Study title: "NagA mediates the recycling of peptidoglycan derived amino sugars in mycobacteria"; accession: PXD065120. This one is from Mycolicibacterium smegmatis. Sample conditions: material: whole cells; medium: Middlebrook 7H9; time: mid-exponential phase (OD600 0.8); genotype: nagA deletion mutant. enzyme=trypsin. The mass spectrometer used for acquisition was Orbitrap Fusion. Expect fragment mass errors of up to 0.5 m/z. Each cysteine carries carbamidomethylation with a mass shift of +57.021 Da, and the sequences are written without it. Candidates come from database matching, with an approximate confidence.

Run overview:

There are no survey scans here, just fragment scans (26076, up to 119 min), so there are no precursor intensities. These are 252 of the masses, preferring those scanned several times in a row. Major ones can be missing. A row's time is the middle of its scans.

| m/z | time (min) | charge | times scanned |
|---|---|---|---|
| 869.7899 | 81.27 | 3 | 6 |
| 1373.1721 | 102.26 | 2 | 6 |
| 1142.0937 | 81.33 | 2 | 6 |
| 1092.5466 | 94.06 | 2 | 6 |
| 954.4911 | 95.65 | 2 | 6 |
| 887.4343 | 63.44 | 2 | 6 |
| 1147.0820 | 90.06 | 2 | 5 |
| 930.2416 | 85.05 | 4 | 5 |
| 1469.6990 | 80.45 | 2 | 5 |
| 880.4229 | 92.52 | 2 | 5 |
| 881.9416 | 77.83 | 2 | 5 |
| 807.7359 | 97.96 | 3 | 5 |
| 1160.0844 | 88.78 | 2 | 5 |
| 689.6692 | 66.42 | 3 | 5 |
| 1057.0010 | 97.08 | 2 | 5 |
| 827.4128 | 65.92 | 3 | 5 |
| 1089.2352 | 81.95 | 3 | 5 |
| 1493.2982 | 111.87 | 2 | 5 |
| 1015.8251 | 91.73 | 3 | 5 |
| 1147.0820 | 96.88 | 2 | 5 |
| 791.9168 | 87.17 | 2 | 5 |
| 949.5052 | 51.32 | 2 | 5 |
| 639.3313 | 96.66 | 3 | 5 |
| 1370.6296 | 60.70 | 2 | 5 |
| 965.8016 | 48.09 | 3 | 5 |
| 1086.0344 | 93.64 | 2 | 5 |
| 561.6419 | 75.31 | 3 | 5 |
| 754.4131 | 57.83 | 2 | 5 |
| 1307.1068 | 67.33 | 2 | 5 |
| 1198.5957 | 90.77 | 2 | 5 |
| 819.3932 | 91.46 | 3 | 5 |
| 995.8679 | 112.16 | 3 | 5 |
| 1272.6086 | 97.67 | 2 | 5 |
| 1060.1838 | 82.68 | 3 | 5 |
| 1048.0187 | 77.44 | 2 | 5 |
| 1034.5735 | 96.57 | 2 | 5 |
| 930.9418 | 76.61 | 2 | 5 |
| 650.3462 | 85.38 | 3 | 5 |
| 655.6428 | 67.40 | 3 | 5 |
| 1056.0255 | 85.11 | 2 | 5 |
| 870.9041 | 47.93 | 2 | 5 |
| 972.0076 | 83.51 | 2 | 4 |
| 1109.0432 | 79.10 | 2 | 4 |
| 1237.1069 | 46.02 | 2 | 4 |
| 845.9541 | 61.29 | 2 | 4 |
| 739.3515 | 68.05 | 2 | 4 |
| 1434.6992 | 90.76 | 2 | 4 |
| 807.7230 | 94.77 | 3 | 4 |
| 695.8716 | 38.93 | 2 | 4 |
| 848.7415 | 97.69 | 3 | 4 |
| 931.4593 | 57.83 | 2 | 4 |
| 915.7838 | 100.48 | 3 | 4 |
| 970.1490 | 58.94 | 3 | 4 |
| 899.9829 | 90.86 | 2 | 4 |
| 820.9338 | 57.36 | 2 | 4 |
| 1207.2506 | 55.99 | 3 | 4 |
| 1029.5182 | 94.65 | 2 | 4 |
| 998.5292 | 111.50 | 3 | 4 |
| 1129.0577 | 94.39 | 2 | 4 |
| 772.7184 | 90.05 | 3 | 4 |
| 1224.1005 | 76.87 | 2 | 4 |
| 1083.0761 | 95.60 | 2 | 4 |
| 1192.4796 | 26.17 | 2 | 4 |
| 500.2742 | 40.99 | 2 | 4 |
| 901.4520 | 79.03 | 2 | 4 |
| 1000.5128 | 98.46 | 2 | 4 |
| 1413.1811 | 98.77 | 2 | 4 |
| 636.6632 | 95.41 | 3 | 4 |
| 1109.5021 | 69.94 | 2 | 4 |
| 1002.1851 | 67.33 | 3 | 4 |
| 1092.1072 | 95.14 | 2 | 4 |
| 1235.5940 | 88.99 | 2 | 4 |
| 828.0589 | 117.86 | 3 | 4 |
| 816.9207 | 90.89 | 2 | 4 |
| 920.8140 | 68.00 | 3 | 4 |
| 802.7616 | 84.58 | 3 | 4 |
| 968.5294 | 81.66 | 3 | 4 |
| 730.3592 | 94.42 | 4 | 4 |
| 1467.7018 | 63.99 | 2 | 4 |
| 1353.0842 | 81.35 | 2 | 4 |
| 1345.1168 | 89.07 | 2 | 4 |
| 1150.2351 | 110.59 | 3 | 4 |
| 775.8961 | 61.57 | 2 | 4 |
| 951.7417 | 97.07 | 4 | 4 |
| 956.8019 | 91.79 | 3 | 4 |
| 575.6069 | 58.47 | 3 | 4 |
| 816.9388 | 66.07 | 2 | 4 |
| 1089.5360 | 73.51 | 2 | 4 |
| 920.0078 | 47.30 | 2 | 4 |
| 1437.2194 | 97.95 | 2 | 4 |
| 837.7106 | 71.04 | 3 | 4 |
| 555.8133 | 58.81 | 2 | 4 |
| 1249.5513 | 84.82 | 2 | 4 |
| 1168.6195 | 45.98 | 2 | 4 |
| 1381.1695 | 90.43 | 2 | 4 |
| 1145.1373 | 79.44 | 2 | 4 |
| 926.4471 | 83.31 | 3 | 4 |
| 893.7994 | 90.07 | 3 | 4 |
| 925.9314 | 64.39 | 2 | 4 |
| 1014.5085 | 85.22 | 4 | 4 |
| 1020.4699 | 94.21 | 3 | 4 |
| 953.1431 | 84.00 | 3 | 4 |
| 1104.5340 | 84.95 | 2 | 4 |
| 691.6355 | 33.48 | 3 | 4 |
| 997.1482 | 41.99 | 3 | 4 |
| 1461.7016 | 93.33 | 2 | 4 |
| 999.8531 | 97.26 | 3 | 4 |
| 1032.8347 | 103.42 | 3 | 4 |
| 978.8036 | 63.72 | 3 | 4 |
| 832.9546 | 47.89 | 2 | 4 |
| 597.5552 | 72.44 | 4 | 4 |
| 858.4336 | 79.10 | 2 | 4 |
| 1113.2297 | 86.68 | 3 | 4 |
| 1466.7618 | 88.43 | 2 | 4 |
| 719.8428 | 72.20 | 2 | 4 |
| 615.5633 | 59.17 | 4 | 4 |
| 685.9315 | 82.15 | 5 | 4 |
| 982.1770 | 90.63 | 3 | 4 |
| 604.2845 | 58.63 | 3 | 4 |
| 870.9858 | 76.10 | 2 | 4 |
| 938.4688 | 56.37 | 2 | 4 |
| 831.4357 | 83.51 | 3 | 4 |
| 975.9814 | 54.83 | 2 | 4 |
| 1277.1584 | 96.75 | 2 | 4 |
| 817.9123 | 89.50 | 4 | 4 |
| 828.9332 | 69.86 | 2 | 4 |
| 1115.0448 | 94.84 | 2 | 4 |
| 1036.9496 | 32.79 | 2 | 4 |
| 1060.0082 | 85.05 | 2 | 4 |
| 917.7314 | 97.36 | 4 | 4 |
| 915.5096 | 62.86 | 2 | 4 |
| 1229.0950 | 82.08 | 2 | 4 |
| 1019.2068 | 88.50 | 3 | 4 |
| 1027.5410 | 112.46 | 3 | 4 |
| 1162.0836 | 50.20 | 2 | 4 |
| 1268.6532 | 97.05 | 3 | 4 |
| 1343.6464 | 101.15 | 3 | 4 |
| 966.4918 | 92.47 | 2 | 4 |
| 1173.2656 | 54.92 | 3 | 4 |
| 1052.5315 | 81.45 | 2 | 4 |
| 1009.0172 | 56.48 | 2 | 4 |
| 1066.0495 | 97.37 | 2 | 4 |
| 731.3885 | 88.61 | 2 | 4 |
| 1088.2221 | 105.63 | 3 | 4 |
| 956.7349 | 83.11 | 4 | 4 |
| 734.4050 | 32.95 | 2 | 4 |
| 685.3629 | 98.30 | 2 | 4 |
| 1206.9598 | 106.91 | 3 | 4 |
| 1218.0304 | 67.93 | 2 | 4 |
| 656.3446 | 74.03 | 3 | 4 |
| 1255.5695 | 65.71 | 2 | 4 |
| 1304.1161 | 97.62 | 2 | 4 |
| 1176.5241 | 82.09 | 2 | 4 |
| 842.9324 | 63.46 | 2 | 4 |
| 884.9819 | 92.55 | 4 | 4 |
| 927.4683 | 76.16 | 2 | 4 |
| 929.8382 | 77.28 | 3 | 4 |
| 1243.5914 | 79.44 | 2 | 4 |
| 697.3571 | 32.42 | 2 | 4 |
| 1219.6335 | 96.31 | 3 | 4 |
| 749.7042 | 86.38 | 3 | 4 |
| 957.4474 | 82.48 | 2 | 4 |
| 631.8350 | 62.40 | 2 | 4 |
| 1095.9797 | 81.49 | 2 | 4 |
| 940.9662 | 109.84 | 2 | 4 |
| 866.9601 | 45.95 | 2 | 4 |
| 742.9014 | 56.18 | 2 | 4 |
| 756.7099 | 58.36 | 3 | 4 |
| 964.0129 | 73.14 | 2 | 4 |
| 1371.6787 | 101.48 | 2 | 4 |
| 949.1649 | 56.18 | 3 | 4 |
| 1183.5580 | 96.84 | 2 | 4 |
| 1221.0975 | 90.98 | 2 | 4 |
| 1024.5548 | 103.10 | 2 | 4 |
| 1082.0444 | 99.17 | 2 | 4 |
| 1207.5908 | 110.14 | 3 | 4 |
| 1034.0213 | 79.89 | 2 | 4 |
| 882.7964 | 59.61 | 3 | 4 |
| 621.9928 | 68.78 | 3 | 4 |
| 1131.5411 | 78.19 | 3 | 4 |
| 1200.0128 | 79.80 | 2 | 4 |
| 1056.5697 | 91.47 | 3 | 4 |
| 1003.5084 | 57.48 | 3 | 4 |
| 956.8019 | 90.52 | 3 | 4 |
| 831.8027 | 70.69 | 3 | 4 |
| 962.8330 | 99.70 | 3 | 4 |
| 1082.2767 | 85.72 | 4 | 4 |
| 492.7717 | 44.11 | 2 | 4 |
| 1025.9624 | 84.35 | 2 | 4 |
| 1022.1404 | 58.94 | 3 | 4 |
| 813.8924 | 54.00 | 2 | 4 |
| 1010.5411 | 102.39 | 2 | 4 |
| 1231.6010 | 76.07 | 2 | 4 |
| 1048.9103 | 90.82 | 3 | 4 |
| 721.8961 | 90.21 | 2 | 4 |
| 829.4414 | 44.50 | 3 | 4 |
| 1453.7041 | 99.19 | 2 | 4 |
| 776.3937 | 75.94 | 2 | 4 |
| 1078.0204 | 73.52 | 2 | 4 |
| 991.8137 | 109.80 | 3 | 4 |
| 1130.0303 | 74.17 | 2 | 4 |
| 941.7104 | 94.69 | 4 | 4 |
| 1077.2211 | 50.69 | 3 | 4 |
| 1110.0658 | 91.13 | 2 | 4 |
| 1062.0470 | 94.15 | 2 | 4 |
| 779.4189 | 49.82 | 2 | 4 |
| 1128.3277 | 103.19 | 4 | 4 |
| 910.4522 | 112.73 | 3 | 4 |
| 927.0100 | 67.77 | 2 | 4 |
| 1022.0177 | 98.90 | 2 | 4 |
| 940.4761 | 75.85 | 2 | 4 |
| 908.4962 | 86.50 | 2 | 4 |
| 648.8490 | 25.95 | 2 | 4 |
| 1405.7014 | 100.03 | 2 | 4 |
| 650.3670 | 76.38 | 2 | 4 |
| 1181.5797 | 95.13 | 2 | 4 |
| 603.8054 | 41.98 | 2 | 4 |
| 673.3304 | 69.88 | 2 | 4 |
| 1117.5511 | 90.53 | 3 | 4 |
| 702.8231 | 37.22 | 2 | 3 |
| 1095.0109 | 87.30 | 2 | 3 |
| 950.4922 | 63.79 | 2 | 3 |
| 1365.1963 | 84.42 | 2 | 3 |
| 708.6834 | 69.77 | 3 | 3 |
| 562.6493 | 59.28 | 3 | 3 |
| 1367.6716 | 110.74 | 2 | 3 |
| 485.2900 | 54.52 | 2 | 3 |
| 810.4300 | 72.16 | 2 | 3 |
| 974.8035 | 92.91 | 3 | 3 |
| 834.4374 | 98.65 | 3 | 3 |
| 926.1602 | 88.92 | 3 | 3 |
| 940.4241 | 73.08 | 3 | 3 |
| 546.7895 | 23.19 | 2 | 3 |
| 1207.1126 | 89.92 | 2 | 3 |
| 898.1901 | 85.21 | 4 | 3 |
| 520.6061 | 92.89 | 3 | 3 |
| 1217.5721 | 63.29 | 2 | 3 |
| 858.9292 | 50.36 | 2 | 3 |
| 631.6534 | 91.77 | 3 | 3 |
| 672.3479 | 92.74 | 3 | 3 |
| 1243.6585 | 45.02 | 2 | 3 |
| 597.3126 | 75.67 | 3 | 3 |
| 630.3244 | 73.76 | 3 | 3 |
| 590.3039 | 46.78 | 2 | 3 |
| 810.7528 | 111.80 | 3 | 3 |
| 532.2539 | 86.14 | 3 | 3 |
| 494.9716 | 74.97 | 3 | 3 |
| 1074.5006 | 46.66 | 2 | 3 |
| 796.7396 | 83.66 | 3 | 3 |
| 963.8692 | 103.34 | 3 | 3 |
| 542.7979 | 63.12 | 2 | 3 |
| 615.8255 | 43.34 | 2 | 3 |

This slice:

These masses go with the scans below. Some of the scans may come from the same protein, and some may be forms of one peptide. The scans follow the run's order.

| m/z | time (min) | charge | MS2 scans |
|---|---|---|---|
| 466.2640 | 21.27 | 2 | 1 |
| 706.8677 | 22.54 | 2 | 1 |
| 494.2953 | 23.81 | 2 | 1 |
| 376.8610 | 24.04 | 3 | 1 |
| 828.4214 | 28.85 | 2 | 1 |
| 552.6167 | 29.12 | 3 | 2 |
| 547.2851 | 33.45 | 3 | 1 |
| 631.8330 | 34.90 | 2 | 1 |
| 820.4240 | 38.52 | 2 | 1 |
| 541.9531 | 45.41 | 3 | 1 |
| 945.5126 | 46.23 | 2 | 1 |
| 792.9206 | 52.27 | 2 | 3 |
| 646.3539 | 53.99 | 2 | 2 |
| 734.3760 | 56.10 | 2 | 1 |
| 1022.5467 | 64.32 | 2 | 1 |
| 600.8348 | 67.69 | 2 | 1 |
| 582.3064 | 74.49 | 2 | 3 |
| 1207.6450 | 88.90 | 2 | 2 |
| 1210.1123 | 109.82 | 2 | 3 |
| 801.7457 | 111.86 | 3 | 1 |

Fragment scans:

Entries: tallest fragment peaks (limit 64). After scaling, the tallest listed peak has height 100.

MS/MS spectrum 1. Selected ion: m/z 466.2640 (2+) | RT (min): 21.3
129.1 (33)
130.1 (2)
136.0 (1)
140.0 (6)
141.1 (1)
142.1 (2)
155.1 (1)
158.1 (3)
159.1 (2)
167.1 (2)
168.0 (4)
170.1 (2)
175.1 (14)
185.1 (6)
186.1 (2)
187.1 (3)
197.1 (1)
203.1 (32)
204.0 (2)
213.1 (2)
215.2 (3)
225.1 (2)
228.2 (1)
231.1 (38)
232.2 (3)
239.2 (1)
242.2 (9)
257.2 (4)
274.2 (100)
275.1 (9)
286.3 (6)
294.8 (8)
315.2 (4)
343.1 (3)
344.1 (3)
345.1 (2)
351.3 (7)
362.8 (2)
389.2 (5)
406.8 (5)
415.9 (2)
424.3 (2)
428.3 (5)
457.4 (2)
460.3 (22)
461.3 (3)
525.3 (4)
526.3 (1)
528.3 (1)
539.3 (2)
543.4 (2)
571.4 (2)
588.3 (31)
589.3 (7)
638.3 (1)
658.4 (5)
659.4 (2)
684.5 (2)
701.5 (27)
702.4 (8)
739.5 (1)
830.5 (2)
Call: TELKADVR
Confidence in the match: high
Could also be: none found
Protein: Adenosylhomocysteinase (ahcY, A4ZHR8)
Annotated peaks: y_1-NH3 at 158.1, y_1 at 175.1, a_2 at 203.1, b_2-H2O at 213.1, b_2 at 231.1, y_2-NH3 at 257.2, y_2 at 274.2, y_5^2 at 294.8, b_3 at 344.1, y_6^2 at 351.3, y_3 at 389.2, y_4 at 460.3, y_4+i at 461.3, b_5-H2O at 525.3, b_5 at 543.4, y_5 at 588.3, y_5+i at 589.3, b_6 at 658.4, b_6+i at 659.4, y_6 at 701.5, y_6+i at 702.4, y_7 at 830.5

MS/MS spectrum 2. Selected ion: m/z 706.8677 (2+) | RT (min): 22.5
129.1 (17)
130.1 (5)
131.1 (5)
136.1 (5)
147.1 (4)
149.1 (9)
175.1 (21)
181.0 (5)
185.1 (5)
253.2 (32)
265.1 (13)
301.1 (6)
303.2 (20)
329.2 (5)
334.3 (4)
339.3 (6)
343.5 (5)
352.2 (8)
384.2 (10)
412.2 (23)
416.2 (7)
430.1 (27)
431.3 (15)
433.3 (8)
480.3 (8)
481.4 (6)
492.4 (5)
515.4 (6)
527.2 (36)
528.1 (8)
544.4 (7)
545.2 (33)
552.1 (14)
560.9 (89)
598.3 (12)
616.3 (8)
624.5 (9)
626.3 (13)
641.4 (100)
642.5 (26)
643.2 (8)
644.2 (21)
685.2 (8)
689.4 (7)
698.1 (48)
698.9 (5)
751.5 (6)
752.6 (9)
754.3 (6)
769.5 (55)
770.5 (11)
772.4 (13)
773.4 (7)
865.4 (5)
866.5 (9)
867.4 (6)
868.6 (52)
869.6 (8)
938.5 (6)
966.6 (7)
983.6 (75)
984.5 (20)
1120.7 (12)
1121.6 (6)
Call: EYHDVQPLKGAR
Confidence in the match: high
Could also be: none found
Protein: Adenosylhomocysteinase (ahcY, A4ZHR8)
Annotated peaks: imm Y at 136.1, y_1 at 175.1, a_2 at 265.1, y_3 at 303.2, b_3-H2O at 412.2, b_3 at 430.1, y_4 at 431.3, y_9^2 at 492.4, b_4-H2O at 527.2, y_5 at 544.4, b_4 at 545.2, y_10^2 at 560.9, a_5 at 616.3, y_6-NH3 at 624.5, b_5-H2O at 626.3, y_6 at 641.4, b_5 at 644.2, precursor-H2O^2 at 698.1, y_7-H2O at 751.5, b_6-H2O at 754.3, y_7 at 769.5, y_7+i at 770.5, b_6 at 772.4, b_6+i at 773.4, y_8 at 868.6, y_8+i at 869.6, y_9-NH3 at 966.6, y_9 at 983.6, y_9+i at 984.5, y_10 at 1120.7, y_10+i at 1121.6

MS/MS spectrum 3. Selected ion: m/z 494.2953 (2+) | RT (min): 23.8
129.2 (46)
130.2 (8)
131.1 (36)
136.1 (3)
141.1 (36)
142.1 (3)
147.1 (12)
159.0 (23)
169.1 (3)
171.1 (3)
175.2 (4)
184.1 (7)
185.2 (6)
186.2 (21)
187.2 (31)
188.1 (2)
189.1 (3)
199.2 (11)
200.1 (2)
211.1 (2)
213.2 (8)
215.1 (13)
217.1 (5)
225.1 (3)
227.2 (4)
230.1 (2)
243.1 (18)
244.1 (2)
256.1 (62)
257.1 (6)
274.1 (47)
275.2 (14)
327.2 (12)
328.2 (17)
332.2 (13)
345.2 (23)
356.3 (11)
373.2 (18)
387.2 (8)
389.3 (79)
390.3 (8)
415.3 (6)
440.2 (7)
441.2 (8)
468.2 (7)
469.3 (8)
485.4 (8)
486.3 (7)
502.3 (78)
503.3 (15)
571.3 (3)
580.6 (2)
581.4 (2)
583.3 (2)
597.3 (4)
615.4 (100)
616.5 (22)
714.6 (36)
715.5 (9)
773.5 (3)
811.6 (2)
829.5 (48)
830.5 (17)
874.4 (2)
Call: GTDVLIGGKK
Confidence in the match: high
Could also be: none found
Protein: Adenosylhomocysteinase (ahcY, A4ZHR8)
Annotated peaks: y_1-H2O at 129.2, a_2 at 131.1, b_2-H2O at 141.1, y_1 at 147.1, b_2 at 159.0, b_3-H2O at 256.1, b_3 at 274.1, y_2 at 275.2, y_3 at 332.2, a_4 at 345.2, b_4 at 373.2, y_4 at 389.3, y_4+i at 390.3, y_8^2 at 415.3, b_5-H2O at 468.2, precursor-H2O^2 at 485.4, y_5 at 502.3, y_5+i at 503.3, y_6 at 615.4, y_6+i at 616.5, y_7 at 714.6, y_7+i at 715.5, y_8-H2O at 811.6, y_8 at 829.5, y_8+i at 830.5

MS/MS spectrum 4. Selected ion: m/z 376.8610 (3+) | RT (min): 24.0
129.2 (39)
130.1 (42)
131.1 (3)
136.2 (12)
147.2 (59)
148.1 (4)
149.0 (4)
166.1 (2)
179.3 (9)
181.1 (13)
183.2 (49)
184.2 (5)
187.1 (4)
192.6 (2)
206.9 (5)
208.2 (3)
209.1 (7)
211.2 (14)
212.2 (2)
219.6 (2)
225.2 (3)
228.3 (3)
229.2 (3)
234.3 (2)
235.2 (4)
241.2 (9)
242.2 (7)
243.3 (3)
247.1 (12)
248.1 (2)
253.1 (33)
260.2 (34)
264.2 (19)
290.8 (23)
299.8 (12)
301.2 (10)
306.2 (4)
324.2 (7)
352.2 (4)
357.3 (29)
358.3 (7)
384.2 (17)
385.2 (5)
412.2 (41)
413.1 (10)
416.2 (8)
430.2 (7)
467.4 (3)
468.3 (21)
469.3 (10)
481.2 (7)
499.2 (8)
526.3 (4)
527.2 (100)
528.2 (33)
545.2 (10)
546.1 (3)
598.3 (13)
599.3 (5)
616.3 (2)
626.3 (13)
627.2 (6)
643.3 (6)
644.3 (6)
Against scan 2, the neutral mass is about 284.16 Da lighter. Shared peaks include scan 2's b_3 and b_4. Moved by the same mass: scan 2's y_4 to 147.2 (y_1 here), y_5 to 260.2 (y_2 here), y_6 to 357.3 (y_3 here).
Call: EYHDVQPLK
Confidence in the match: high
Could also be: none found
Protein: Adenosylhomocysteinase (ahcY, A4ZHR8)
Annotated peaks: y_1-H2O at 129.2, imm Y at 136.2, y_1 at 147.2, y_3^2 at 179.3, y_2 at 260.2, b_4-H2O^2 at 264.2, y_3 at 357.3, y_3+i at 358.3, b_3-H2O at 412.2, b_3-H2O+i at 413.1, b_3 at 430.2, y_4-NH3 at 468.3, b_4 at 545.2, b_4+i at 546.1, b_5-H2O at 626.3, b_5-H2O+i at 627.2

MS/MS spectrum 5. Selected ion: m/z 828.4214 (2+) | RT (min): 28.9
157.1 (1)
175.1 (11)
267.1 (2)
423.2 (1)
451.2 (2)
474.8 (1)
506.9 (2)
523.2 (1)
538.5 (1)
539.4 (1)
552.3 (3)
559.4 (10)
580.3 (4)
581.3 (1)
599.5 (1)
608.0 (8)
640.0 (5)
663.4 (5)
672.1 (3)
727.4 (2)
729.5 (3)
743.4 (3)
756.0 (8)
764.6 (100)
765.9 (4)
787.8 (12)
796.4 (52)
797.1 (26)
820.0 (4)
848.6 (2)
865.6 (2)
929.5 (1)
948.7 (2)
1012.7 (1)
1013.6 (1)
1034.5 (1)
Call: LAEHEM[Oxidation]PGLM[Oxidation]ALRR
Confidence in the match: fairly high
Could also be: none found
Protein: Adenosylhomocysteinase (ahcY, A4ZHR8)
Annotated peaks: y_1 at 175.1, b_4 at 451.2, a_5 at 552.3, b_5 at 580.3, b_5+i at 581.3, y_11^2 at 672.1, a_7 at 796.4

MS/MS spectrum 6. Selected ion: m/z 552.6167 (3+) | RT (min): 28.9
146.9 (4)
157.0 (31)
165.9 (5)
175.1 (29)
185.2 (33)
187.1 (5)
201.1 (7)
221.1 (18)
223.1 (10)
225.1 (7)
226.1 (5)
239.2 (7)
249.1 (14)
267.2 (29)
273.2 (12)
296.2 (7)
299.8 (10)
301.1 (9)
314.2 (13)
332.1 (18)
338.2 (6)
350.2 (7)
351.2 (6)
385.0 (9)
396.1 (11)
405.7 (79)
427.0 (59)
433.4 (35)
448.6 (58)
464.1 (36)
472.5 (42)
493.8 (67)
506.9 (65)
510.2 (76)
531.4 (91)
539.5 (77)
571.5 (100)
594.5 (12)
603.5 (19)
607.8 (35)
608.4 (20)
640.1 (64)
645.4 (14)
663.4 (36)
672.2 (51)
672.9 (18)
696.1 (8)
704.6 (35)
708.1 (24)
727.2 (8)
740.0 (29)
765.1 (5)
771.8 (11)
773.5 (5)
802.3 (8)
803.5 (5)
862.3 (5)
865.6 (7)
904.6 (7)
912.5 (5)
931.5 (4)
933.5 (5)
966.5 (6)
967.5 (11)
Call: LAEHEM[Oxidation]PGLM[Oxidation]ALRR
Confidence in the match: high
Could also be: none found
Protein: Adenosylhomocysteinase (ahcY, A4ZHR8)
Annotated peaks: a_2 or y_1-H2O at 157.0, y_1 at 175.1, b_2 at 185.2, b_3-H2O at 296.2, b_3 at 314.2, y_11^3 at 448.6, b_10^2 at 571.5, y_10-H2O^2 at 594.5, y_10^2 at 603.5, y_5-NH3 at 645.4, b_12^2 at 663.4, y_11^2 at 672.2, b_6 at 727.2, y_13^2 at 771.8, y_8-NH3 at 912.5

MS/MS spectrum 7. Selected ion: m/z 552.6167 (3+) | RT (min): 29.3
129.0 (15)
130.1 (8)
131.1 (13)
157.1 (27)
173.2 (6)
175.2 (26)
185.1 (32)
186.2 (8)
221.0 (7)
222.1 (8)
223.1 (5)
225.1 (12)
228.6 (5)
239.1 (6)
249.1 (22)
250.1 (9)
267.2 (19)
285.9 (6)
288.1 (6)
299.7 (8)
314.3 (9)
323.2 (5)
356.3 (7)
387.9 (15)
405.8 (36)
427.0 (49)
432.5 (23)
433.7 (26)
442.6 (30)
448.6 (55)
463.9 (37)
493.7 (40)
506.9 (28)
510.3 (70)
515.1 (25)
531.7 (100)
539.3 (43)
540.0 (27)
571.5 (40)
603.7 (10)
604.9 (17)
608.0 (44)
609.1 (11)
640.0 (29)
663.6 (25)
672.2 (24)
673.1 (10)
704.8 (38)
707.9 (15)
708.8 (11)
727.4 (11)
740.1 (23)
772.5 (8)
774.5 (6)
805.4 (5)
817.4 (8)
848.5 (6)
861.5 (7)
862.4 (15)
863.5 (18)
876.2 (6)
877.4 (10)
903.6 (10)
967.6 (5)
The same precursor as scan 6 and at about the same time. Recurring here: that scan's b_2, b_10^2, b_12^2, y_1, y_10^2, y_11^2 and y_11^3.
Call: LAEHEM[Oxidation]PGLM[Oxidation]ALRR
Confidence in the match: high
Could also be: none found
Protein: Adenosylhomocysteinase (ahcY, A4ZHR8)
Annotated peaks: a_2 or y_1-H2O at 157.1, y_1 at 175.2, b_2 at 185.1, b_3 or y_2-NH3 at 314.3, b_8-H2O^2 at 432.5, y_11^3 at 448.6, y_13^3 or y_4 at 515.1, y_9^2 at 539.3, b_10^2 at 571.5, y_10^2 at 603.7, b_12^2 at 663.6, y_11^2 at 672.2, b_6 or y_12-H2O^2 at 727.4

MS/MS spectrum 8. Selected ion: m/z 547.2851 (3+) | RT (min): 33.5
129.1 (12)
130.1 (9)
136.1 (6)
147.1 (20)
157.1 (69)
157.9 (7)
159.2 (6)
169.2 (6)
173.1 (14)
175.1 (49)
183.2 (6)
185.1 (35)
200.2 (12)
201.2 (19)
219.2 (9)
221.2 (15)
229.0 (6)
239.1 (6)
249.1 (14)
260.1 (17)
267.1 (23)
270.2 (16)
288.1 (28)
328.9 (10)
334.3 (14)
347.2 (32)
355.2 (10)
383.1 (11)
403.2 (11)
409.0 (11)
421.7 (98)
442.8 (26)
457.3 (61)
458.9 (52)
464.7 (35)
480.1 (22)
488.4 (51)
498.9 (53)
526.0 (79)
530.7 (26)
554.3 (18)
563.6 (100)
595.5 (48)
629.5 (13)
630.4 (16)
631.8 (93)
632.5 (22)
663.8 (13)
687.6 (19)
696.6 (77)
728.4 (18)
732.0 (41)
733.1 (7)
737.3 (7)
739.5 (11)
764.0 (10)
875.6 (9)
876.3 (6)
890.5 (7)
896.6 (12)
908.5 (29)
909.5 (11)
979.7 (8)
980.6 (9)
Compared with scan 6, this peptide measures about 15.99 Da lighter. Shared peaks include that scan's b_2 and y_1. Shifted by that mass, divided by the ion's charge: that scan's b_10^2 to 563.6, y_10^2 to 595.5, y_11^2 to 663.8, y_13^2 to 764.0.
Call: LAEHEM[Oxidation]PGLMALRR
Confidence in the match: high
Could also be: none found
Protein: Adenosylhomocysteinase (ahcY, A4ZHR8)
Annotated peaks: a_2 or y_1-H2O at 157.1, y_1 at 175.1, b_2 at 185.1, y_7^2 at 409.0, y_8^2 at 457.3, y_9^2 at 530.7, b_10-H2O^2 at 554.3, b_10^2 at 563.6, y_10^2 at 595.5, y_11^2 at 663.8, y_12^2 at 728.4, y_13^2 at 764.0

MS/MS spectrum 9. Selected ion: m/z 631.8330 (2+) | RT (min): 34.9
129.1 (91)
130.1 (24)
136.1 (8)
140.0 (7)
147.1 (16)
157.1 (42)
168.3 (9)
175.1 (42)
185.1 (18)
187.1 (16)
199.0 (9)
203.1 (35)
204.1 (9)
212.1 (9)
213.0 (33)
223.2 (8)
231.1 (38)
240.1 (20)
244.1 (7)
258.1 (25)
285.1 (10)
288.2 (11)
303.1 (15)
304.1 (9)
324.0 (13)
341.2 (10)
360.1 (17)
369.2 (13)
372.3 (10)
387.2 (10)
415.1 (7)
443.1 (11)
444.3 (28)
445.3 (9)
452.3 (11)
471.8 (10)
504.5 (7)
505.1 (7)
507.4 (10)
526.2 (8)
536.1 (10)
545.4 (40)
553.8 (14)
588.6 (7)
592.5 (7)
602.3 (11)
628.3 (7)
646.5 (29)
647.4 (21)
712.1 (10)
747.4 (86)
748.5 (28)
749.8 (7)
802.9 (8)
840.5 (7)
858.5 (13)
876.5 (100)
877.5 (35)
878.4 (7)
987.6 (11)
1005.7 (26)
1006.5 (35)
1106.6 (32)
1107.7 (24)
Call: GVTEETTTGVLR
Confidence in the match: high
Could also be: none found
Protein: Adenosylhomocysteinase (ahcY, A4ZHR8)
Annotated peaks: a_2 at 129.1, b_2-NH3 at 140.0, b_2 at 157.1, y_1 at 175.1, b_3-H2O at 240.1, b_3 at 258.1, y_2 at 288.2, b_4-H2O at 369.2, b_4 or y_3 at 387.2, y_4 at 444.3, y_4+i at 445.3, y_5 at 545.4, y_10^2 at 553.8, y_6-H2O at 628.3, y_6 at 646.5, y_7 at 747.4, y_7+i at 748.5, y_8-H2O or b_9-H2O at 858.5, y_8 at 876.5, y_8+i at 877.5, y_9-H2O at 987.6, y_9 at 1005.7, y_10 at 1106.6, y_10+i at 1107.7

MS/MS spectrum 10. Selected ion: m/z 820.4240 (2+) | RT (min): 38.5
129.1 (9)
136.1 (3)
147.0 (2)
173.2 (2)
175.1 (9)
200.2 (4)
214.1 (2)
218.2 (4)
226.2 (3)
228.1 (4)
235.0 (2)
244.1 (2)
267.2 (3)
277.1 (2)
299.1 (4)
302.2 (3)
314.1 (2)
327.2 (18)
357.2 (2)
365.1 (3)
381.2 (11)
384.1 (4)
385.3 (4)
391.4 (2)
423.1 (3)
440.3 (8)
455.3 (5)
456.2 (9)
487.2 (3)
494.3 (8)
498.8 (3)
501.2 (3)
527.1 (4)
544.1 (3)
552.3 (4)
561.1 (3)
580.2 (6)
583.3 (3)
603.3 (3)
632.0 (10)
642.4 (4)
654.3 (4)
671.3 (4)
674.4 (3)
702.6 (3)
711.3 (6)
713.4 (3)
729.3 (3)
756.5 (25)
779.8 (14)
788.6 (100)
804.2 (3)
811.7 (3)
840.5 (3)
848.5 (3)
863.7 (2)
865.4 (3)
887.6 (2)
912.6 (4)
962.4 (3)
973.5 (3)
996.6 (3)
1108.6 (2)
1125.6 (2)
Call: LAEHEMPGLM[Oxidation]ALRR
Confidence in the match: fairly high
Could also be: none found
Protein: Adenosylhomocysteinase (ahcY, A4ZHR8)
Annotated peaks: y_1 at 175.1, a_5 at 552.3, b_5 at 580.2, b_6 at 711.3, b_8 at 865.4, y_8-NH3 at 912.6, b_10 at 1125.6

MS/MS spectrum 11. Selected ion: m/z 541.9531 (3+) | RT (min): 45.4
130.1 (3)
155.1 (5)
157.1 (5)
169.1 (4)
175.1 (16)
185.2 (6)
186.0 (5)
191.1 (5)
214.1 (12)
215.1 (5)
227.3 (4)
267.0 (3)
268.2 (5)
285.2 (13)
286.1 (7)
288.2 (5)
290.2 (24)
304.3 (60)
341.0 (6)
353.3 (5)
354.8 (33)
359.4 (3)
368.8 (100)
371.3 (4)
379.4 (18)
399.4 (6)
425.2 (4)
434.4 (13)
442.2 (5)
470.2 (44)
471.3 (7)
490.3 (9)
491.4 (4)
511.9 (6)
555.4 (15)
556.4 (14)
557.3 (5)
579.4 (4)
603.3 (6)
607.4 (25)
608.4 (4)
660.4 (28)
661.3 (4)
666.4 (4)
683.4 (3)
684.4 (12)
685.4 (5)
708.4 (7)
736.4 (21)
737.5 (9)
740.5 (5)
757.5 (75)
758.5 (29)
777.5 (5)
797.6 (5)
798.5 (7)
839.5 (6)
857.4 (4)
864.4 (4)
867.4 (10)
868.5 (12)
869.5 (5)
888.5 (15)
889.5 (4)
Call: RLAEHEMPGLMALR
Confidence in the match: high
Could also be: none found
Protein: Adenosylhomocysteinase (ahcY, A4ZHR8)
Annotated peaks: y_1-H2O at 157.1, y_1 at 175.1, y_2 at 288.2, b_5^2 at 304.3, y_3 at 359.4, b_6^2 at 368.8, y_7^2 at 379.4, b_7^2 at 434.4, b_4 at 470.2, b_4+i at 471.3, y_4 at 490.3, a_5 at 579.4, y_5 at 603.3, b_5 at 607.4, b_5+i at 608.4, y_6 at 660.4, y_6+i at 661.3, b_6 at 736.4, b_6+i at 737.5, y_7-NH3 at 740.5, y_7 at 757.5, y_7+i at 758.5, b_7 at 867.4, y_8 at 888.5, y_8+i at 889.5

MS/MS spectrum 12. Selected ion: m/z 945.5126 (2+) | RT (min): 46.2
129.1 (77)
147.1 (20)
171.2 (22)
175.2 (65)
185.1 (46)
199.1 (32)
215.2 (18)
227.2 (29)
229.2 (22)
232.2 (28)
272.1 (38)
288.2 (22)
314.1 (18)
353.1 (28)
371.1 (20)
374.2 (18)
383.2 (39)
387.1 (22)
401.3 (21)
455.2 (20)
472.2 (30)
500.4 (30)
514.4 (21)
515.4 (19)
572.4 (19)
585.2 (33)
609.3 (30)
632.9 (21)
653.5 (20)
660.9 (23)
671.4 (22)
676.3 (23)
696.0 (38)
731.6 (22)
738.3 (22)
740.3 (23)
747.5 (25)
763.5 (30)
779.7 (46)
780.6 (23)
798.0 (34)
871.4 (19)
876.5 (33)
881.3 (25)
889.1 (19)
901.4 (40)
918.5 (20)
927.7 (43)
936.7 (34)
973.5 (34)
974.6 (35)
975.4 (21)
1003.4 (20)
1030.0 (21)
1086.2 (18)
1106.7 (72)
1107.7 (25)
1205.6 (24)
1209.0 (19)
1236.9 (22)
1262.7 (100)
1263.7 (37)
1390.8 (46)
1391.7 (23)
Compared with scan 9, the neutral mass is about 627.36 Da heavier. Recurring here: that scan's y_1, y_2, y_7, y_8 and y_10.
Call: IAESVKGVTEETTTGVLR
Confidence in the match: high
Could also be: none found
Protein: Adenosylhomocysteinase (ahcY, A4ZHR8)
Annotated peaks: y_1 at 175.2, b_2 at 185.1, y_2 at 288.2, b_3 at 314.1, b_4-H2O at 383.2, b_4 at 401.3, b_5 at 500.4, b_11^2 at 572.4, y_13^2 at 696.0, y_7 at 747.5, y_8 at 876.5, y_17^2 at 889.1, precursor-H2O^2 at 936.7, y_10 at 1106.7, y_10+i at 1107.7, y_11 at 1205.6, y_12 at 1262.7, y_12+i at 1263.7, y_13 at 1390.8, y_13+i at 1391.7

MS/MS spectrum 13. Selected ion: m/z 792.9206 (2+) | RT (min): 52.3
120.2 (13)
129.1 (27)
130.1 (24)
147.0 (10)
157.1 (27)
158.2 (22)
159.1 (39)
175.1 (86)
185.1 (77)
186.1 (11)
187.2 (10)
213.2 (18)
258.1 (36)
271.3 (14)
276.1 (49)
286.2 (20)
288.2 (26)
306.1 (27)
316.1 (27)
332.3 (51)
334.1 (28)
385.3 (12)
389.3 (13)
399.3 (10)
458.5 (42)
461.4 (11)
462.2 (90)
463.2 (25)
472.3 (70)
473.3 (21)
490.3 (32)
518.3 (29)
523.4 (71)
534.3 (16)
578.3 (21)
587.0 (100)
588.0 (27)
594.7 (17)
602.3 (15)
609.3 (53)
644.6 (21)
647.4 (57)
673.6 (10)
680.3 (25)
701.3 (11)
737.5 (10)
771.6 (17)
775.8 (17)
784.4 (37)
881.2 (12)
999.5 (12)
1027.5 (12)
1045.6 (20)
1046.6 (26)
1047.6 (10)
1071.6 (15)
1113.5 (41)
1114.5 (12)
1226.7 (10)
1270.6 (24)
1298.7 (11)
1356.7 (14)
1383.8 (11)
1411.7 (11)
Call: ALLDQEGRDDLALR
Confidence in the match: fairly high
Could also be: none found
Protein: HesB/YadR/YfhF family protein (MSMEG_4272, A0R061)
Annotated peaks: a_2 or y_1-H2O at 157.1, y_1 at 175.1, b_2 at 185.1, y_2 at 288.2, a_4 at 385.3, y_8^2 at 458.5, y_4 at 472.3, y_4+i at 473.3, y_10^2 at 587.0, y_11^2 at 644.6, y_12^2 at 701.3, y_9-NH3 at 1027.5, b_10 at 1113.5, b_10+i at 1114.5, b_11 at 1226.7, y_11-NH3 at 1270.6

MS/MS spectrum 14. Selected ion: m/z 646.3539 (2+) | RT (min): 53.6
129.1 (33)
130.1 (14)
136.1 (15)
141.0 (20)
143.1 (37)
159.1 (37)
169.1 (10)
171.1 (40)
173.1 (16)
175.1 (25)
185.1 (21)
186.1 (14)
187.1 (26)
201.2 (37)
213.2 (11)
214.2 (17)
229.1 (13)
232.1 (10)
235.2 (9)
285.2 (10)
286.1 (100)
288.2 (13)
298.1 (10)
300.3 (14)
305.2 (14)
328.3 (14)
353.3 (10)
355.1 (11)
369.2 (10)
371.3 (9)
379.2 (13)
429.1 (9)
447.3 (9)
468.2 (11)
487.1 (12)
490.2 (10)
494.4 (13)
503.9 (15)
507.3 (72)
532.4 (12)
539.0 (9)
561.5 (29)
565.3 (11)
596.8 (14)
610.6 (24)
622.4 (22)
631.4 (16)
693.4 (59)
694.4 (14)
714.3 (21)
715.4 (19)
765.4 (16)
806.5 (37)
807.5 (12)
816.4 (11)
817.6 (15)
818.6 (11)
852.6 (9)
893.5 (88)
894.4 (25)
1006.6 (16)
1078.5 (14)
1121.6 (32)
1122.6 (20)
Call: VADLSLADFGRK
Confidence in the match: high
Could also be: none found
Protein: Adenosylhomocysteinase (ahcY, A4ZHR8)
Annotated peaks: y_1-H2O at 129.1, a_2 at 143.1, b_2 at 171.1, y_2-H2O at 285.2, b_3 at 286.1, a_4 at 371.3, y_8^2 at 447.3, b_5-H2O at 468.2, y_9^2 at 503.9, y_4 at 507.3, y_10^2 at 561.5, y_5 at 622.4, y_6 at 693.4, y_6+i at 694.4, y_7 at 806.5, y_7+i at 807.5, y_8 at 893.5, y_8+i at 894.4, y_9 at 1006.6, y_10 at 1121.6, y_10+i at 1122.6

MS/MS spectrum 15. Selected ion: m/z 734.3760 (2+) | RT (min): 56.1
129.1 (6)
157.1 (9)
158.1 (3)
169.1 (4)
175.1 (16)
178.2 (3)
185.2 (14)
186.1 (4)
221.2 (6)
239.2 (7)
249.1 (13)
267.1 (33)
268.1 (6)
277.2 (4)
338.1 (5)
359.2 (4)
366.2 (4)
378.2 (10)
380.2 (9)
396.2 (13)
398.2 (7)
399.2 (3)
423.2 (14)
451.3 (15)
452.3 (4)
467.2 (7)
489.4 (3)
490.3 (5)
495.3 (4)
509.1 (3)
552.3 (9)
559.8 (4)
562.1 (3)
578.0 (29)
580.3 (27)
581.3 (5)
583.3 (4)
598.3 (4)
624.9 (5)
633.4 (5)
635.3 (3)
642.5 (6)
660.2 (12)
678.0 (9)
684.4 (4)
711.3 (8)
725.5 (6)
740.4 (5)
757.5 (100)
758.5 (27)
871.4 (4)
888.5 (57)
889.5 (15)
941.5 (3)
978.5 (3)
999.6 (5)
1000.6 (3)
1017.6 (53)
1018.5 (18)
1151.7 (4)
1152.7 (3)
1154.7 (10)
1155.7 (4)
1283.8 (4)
Compared with scan 11, the neutral mass is about 156.10 Da lighter. Recurring here: scan 11's y_1, y_3, y_4, y_6, y_7 and y_8. Moved by the same mass: scan 11's b_5 to 451.3 (b_4 here), b_6 to 580.3 (b_5 here), b_7 to 711.3 (b_6 here).
Call: LAEHEMPGLMALR
Confidence in the match: high
Could also be: none found
Protein: Adenosylhomocysteinase (ahcY, A4ZHR8)
Annotated peaks: a_2 or y_1-H2O at 157.1, y_1 at 175.1, b_2 at 185.2, y_3 at 359.2, a_4 at 423.2, b_4 at 451.3, b_4+i at 452.3, y_4 at 490.3, a_5 at 552.3, y_10^2 at 578.0, b_5 at 580.3, b_5+i at 581.3, y_6 at 660.2, y_12^2 at 678.0, b_6 at 711.3, precursor-H2O^2 at 725.5, y_7-NH3 at 740.4, y_7 at 757.5, y_7+i at 758.5, y_8-NH3 at 871.4, y_8 at 888.5, y_8+i at 889.5, b_9 at 978.5, y_9-H2O at 999.6, y_9 at 1017.6, y_9+i at 1018.5, y_10 at 1154.7, y_10+i at 1155.7, y_11 at 1283.8

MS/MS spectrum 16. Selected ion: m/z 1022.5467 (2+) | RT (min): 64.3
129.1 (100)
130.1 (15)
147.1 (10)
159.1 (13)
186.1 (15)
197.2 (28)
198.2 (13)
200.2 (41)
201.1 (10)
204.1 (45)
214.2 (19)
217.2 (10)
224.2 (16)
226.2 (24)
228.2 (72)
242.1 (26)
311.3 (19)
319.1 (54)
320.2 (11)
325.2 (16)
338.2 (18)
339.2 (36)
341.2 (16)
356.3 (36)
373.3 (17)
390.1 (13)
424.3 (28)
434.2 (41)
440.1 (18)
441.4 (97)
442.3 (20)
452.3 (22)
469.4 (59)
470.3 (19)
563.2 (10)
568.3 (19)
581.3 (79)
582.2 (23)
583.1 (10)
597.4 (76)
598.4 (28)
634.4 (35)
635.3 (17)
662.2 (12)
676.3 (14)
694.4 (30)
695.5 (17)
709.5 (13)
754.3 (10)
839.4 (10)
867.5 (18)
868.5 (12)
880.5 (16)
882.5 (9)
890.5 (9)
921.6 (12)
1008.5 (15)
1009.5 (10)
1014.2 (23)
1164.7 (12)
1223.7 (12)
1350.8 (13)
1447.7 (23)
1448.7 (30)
Call: KINIKPQVDQWIFDDGK
Confidence in the match: high
Could also be: none found
Protein: Adenosylhomocysteinase (ahcY, A4ZHR8)
Annotated peaks: y_1-H2O at 129.1, y_1 at 147.1, imm W at 159.1, y_2-H2O at 186.1, y_2 at 204.1, a_2 at 214.2, b_2-H2O at 224.2, b_2 at 242.1, y_3 at 319.1, b_3-H2O at 338.2, b_3-NH3 at 339.2, b_3 at 356.3, y_4 at 434.2, a_4 at 441.4, b_4-NH3 at 452.3, b_4 at 469.4, b_4+i at 470.3, y_5-H2O at 563.2, y_5 at 581.3, y_5+i at 582.2, b_5 at 597.4, b_5+i at 598.4, b_6 or y_6 at 694.4, y_7 at 880.5, b_8 at 921.6, y_8 at 1008.5, y_8+i at 1009.5, b_10 at 1164.7, b_11 at 1350.8, y_12 at 1447.7

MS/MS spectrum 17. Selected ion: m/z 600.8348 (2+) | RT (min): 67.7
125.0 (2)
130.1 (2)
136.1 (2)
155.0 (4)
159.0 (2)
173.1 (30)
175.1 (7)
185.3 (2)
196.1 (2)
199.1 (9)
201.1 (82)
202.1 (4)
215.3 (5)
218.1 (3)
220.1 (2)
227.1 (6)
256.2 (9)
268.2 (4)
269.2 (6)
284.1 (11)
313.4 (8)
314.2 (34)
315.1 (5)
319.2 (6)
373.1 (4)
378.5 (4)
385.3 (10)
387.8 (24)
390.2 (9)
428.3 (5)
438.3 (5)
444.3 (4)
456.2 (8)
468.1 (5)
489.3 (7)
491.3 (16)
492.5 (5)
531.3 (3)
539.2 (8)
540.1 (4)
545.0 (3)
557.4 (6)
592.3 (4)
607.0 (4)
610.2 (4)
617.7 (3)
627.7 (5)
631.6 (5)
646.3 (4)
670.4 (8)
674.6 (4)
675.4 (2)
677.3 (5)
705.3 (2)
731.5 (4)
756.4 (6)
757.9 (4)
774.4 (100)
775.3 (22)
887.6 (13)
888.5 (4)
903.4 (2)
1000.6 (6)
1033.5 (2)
Call: AELLPWTATAK
Confidence in the match: high
Could also be: none found
Protein: Pyridoxamine 5'-phosphate oxidase-related, FMN-binding protein (MSMEI_5105, I7GF07)
Annotated peaks: y_1-NH3 at 130.1, imm W at 159.0, a_2 at 173.1, b_2 at 201.1, y_2 at 218.1, b_3 at 314.2, y_3 at 319.2, y_7^2 at 387.8, y_4 at 390.2, y_8^2 at 444.3, y_5 at 491.3, y_6 at 677.3, y_7-H2O at 756.4, y_7 at 774.4, y_7+i at 775.3, y_8 at 887.6, y_8+i at 888.5, y_9 at 1000.6

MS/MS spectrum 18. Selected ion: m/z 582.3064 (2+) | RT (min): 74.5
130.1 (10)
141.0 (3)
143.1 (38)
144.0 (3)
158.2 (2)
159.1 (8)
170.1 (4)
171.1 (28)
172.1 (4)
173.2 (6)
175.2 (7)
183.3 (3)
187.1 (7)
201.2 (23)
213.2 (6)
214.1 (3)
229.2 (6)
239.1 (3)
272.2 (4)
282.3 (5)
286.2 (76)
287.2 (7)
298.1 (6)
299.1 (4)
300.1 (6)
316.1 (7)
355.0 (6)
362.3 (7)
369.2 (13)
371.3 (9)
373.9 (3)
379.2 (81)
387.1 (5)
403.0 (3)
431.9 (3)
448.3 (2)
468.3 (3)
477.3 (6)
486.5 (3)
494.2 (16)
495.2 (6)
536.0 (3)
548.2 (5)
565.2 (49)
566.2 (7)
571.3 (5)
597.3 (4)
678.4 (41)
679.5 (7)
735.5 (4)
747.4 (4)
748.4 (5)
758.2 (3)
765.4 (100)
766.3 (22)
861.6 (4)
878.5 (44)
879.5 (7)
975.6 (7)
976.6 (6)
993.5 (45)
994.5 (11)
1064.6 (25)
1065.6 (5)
Relative to scan 14, the neutral mass is about 128.09 Da lighter. Shared peaks include scan 14's b_2 and b_3. Shifted by that mass: scan 14's y_4 to 379.2 (y_3 here), y_5 to 494.2 (y_4 here), y_6 to 565.2 (y_5 here), y_7 to 678.4 (y_6 here), y_8 to 765.4 (y_7 here).
Call: VADLSLADFGR
Confidence in the match: high
Could also be: none found
Protein: Adenosylhomocysteinase (ahcY, A4ZHR8)
Annotated peaks: a_2 at 143.1, b_2 at 171.1, y_1 at 175.2, b_3 at 286.2, y_3-NH3 at 362.3, a_4 at 371.3, y_3 at 379.2, b_5-H2O at 468.3, y_4-NH3 at 477.3, y_4 at 494.2, y_4+i at 495.2, y_5 at 565.2, y_5+i at 566.2, y_6 at 678.4, y_6+i at 679.5, y_7-H2O at 747.4, y_7-NH3 at 748.4, y_7 at 765.4, y_7+i at 766.3, y_8-NH3 at 861.6, y_8 at 878.5, y_8+i at 879.5, y_9-H2O at 975.6, y_9 at 993.5, y_9+i at 994.5, y_10 at 1064.6, y_10+i at 1065.6

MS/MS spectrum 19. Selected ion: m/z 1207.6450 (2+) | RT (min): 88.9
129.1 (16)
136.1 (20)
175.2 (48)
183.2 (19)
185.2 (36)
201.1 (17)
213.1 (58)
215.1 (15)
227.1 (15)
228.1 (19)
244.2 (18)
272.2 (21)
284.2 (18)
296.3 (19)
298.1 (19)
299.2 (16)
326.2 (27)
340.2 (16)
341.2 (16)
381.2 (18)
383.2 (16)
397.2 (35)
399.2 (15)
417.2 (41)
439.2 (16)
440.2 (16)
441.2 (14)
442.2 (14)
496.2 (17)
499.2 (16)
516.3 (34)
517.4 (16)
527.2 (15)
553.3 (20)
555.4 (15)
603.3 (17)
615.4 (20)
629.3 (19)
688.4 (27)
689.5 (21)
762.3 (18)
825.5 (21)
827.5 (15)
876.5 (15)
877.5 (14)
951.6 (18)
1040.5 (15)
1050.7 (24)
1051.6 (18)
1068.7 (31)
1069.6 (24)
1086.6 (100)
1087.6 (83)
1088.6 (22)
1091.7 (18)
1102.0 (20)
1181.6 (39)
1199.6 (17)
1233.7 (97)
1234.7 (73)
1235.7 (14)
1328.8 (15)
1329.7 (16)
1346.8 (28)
Call: IVTTVDNTSHIFPINFVVQNR
Confidence in the match: high
Could also be: none found
Protein: Pyridoxamine 5'-phosphate oxidase-related, FMN-binding protein (MSMEI_5105, I7GF07)
Annotated peaks: y_1 at 175.2, a_2 at 185.2, b_2 at 213.1, y_2-NH3 at 272.2, b_3-H2O at 296.3, b_4-H2O at 397.2, y_3-H2O at 399.2, y_3 at 417.2, b_5-H2O at 496.2, y_4 at 516.3, y_4+i at 517.4, y_5 at 615.4, b_6 at 629.3, y_6 at 762.3, y_7 at 876.5, a_10 at 1040.5, y_9-H2O or b_10 at 1068.7, y_9 at 1086.6, y_9+i at 1087.6, b_11 at 1181.6, y_10 at 1233.7, y_10+i at 1234.7, b_12 at 1328.8, y_11-NH3 at 1329.7, y_11 at 1346.8

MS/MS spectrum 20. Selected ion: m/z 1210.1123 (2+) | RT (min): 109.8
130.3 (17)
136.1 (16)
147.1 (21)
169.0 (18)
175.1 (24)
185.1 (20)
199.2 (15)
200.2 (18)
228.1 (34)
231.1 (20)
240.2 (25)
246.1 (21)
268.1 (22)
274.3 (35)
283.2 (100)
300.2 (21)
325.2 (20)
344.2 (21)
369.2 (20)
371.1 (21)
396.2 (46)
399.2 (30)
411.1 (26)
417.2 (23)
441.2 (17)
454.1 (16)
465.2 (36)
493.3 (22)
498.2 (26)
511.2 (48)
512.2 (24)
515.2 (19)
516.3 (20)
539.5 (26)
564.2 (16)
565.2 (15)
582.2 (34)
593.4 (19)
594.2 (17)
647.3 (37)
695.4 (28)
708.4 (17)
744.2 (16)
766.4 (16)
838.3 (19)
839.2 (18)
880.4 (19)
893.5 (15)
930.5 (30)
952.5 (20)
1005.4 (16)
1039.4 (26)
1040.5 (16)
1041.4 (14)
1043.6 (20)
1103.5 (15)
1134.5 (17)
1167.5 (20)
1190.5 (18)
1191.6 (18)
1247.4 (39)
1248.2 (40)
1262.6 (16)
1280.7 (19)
Call: VSVTEIDPINALQALM[Oxidation]DGFDVR
Confidence in the match: fairly high
Could also be: none found
Protein: Adenosylhomocysteinase (ahcY, A4ZHR8)
Annotated peaks: b_2-H2O at 169.0, y_1 at 175.1, b_3-H2O at 268.1, y_2 at 274.3, b_4-H2O at 369.2, y_3-H2O at 371.1, b_5-H2O at 498.2, b_5 at 516.3, y_5 at 593.4, y_6 at 708.4, b_7 at 744.2, y_7-NH3 or y_15^2 at 838.3, y_17^2 at 952.5, y_9 at 1039.4, y_10 at 1167.5, y_11-H2O at 1262.6, y_11 at 1280.7

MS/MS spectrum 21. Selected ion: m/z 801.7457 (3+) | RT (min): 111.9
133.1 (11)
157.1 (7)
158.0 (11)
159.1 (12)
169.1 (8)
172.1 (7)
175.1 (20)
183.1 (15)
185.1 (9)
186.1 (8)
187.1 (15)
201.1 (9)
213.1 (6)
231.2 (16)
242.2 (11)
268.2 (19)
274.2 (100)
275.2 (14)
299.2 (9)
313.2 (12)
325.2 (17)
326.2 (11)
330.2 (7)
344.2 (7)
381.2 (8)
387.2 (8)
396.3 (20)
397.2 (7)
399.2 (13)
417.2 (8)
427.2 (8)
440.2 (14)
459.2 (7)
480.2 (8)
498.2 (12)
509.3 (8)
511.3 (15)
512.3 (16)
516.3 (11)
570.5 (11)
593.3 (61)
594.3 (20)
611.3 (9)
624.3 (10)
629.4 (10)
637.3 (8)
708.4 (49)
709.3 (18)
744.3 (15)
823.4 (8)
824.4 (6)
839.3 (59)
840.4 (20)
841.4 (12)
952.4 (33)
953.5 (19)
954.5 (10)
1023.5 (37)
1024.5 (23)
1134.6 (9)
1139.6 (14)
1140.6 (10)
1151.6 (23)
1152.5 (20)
Against scan 20, this peptide measures about 15.99 Da lighter. Recurring here: that scan's b_5, b_7, y_1, y_2, y_5 and y_6. Moved by the same mass: that scan's y_9 to 1023.5, y_10 to 1151.6.
Call: VSVTEIDPINALQALMDGFDVR
Confidence in the match: high
Could also be: none found
Protein: Adenosylhomocysteinase (ahcY, A4ZHR8)
Annotated peaks: y_1-H2O at 157.1, a_2 at 159.1, b_2-H2O at 169.1, y_1 at 175.1, b_2 at 187.1, b_3-H2O at 268.2, y_2 at 274.2, b_4 at 387.2, b_5-H2O at 498.2, y_9^2 at 512.3, b_5 at 516.3, b_11^2 at 570.5, y_5 at 593.3, y_5+i at 594.3, b_6-H2O at 611.3, b_6 at 629.4, y_6 at 708.4, y_6+i at 709.3, b_7 at 744.3, b_8-H2O at 823.4, y_7 at 839.3, y_7+i at 840.4, y_8 at 952.4, y_8+i at 953.5, y_9 at 1023.5, y_9+i at 1024.5, y_10-NH3 at 1134.6, b_11 at 1139.6, b_11+i at 1140.6, y_10 at 1151.6, y_10+i at 1152.5

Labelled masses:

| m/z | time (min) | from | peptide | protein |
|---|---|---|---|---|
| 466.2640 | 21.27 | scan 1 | TELKADVR | ahcY |
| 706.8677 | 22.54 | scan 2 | EYHDVQPLKGAR | ahcY |
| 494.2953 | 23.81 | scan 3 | GTDVLIGGKK | ahcY |
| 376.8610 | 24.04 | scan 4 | EYHDVQPLK | ahcY |
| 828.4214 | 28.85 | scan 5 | LAEHEM[Oxidation]PGLM[Oxidation]ALRR | ahcY |
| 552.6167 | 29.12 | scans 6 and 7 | LAEHEM[Oxidation]PGLM[Oxidation]ALRR | ahcY |
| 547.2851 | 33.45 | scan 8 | LAEHEM[Oxidation]PGLMALRR | ahcY |
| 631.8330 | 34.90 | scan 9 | GVTEETTTGVLR | ahcY |
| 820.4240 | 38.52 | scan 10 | LAEHEMPGLM[Oxidation]ALRR | ahcY |
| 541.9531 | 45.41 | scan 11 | RLAEHEMPGLMALR | ahcY |
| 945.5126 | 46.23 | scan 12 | IAESVKGVTEETTTGVLR | ahcY |
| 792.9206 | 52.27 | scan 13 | ALLDQEGRDDLALR | HesB/YadR/YfhF family protein (A0R061) |
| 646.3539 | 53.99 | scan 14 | VADLSLADFGRK | ahcY |
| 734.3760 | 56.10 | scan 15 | LAEHEMPGLMALR | ahcY |
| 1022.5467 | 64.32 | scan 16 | KINIKPQVDQWIFDDGK | ahcY |
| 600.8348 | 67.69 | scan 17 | AELLPWTATAK | Pyridoxamine 5'-phosphate oxidase-related, FMN-binding protein (I7GF07) |
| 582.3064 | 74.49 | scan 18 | VADLSLADFGR | ahcY |
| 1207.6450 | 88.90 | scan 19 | IVTTVDNTSHIFPINFVVQNR | Pyridoxamine 5'-phosphate oxidase-related, FMN-binding protein (I7GF07) |
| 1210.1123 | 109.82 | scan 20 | VSVTEIDPINALQALM[Oxidation]DGFDVR | ahcY |
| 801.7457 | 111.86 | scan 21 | VSVTEIDPINALQALMDGFDVR | ahcY |

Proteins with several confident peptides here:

- Scans 1, 2, 3, 4, 5, 6, 7, 8, 9, 10, 11, 12, 14, 15, 16, 18, 20 and 21: 13 peptides of Adenosylhomocysteinase (ahcY, A4ZHR8). These scans cover residues 2-9, 16-27, 30-56, 199-216, 259-268, 292-313 and 371-387 of its 485 residues.
- Scans 17 and 19: 2 peptides of Pyridoxamine 5'-phosphate oxidase-related, FMN-binding protein (MSMEI_5105, I7GF07). These scans cover residues 33-53 and 110-120 of its 147 residues.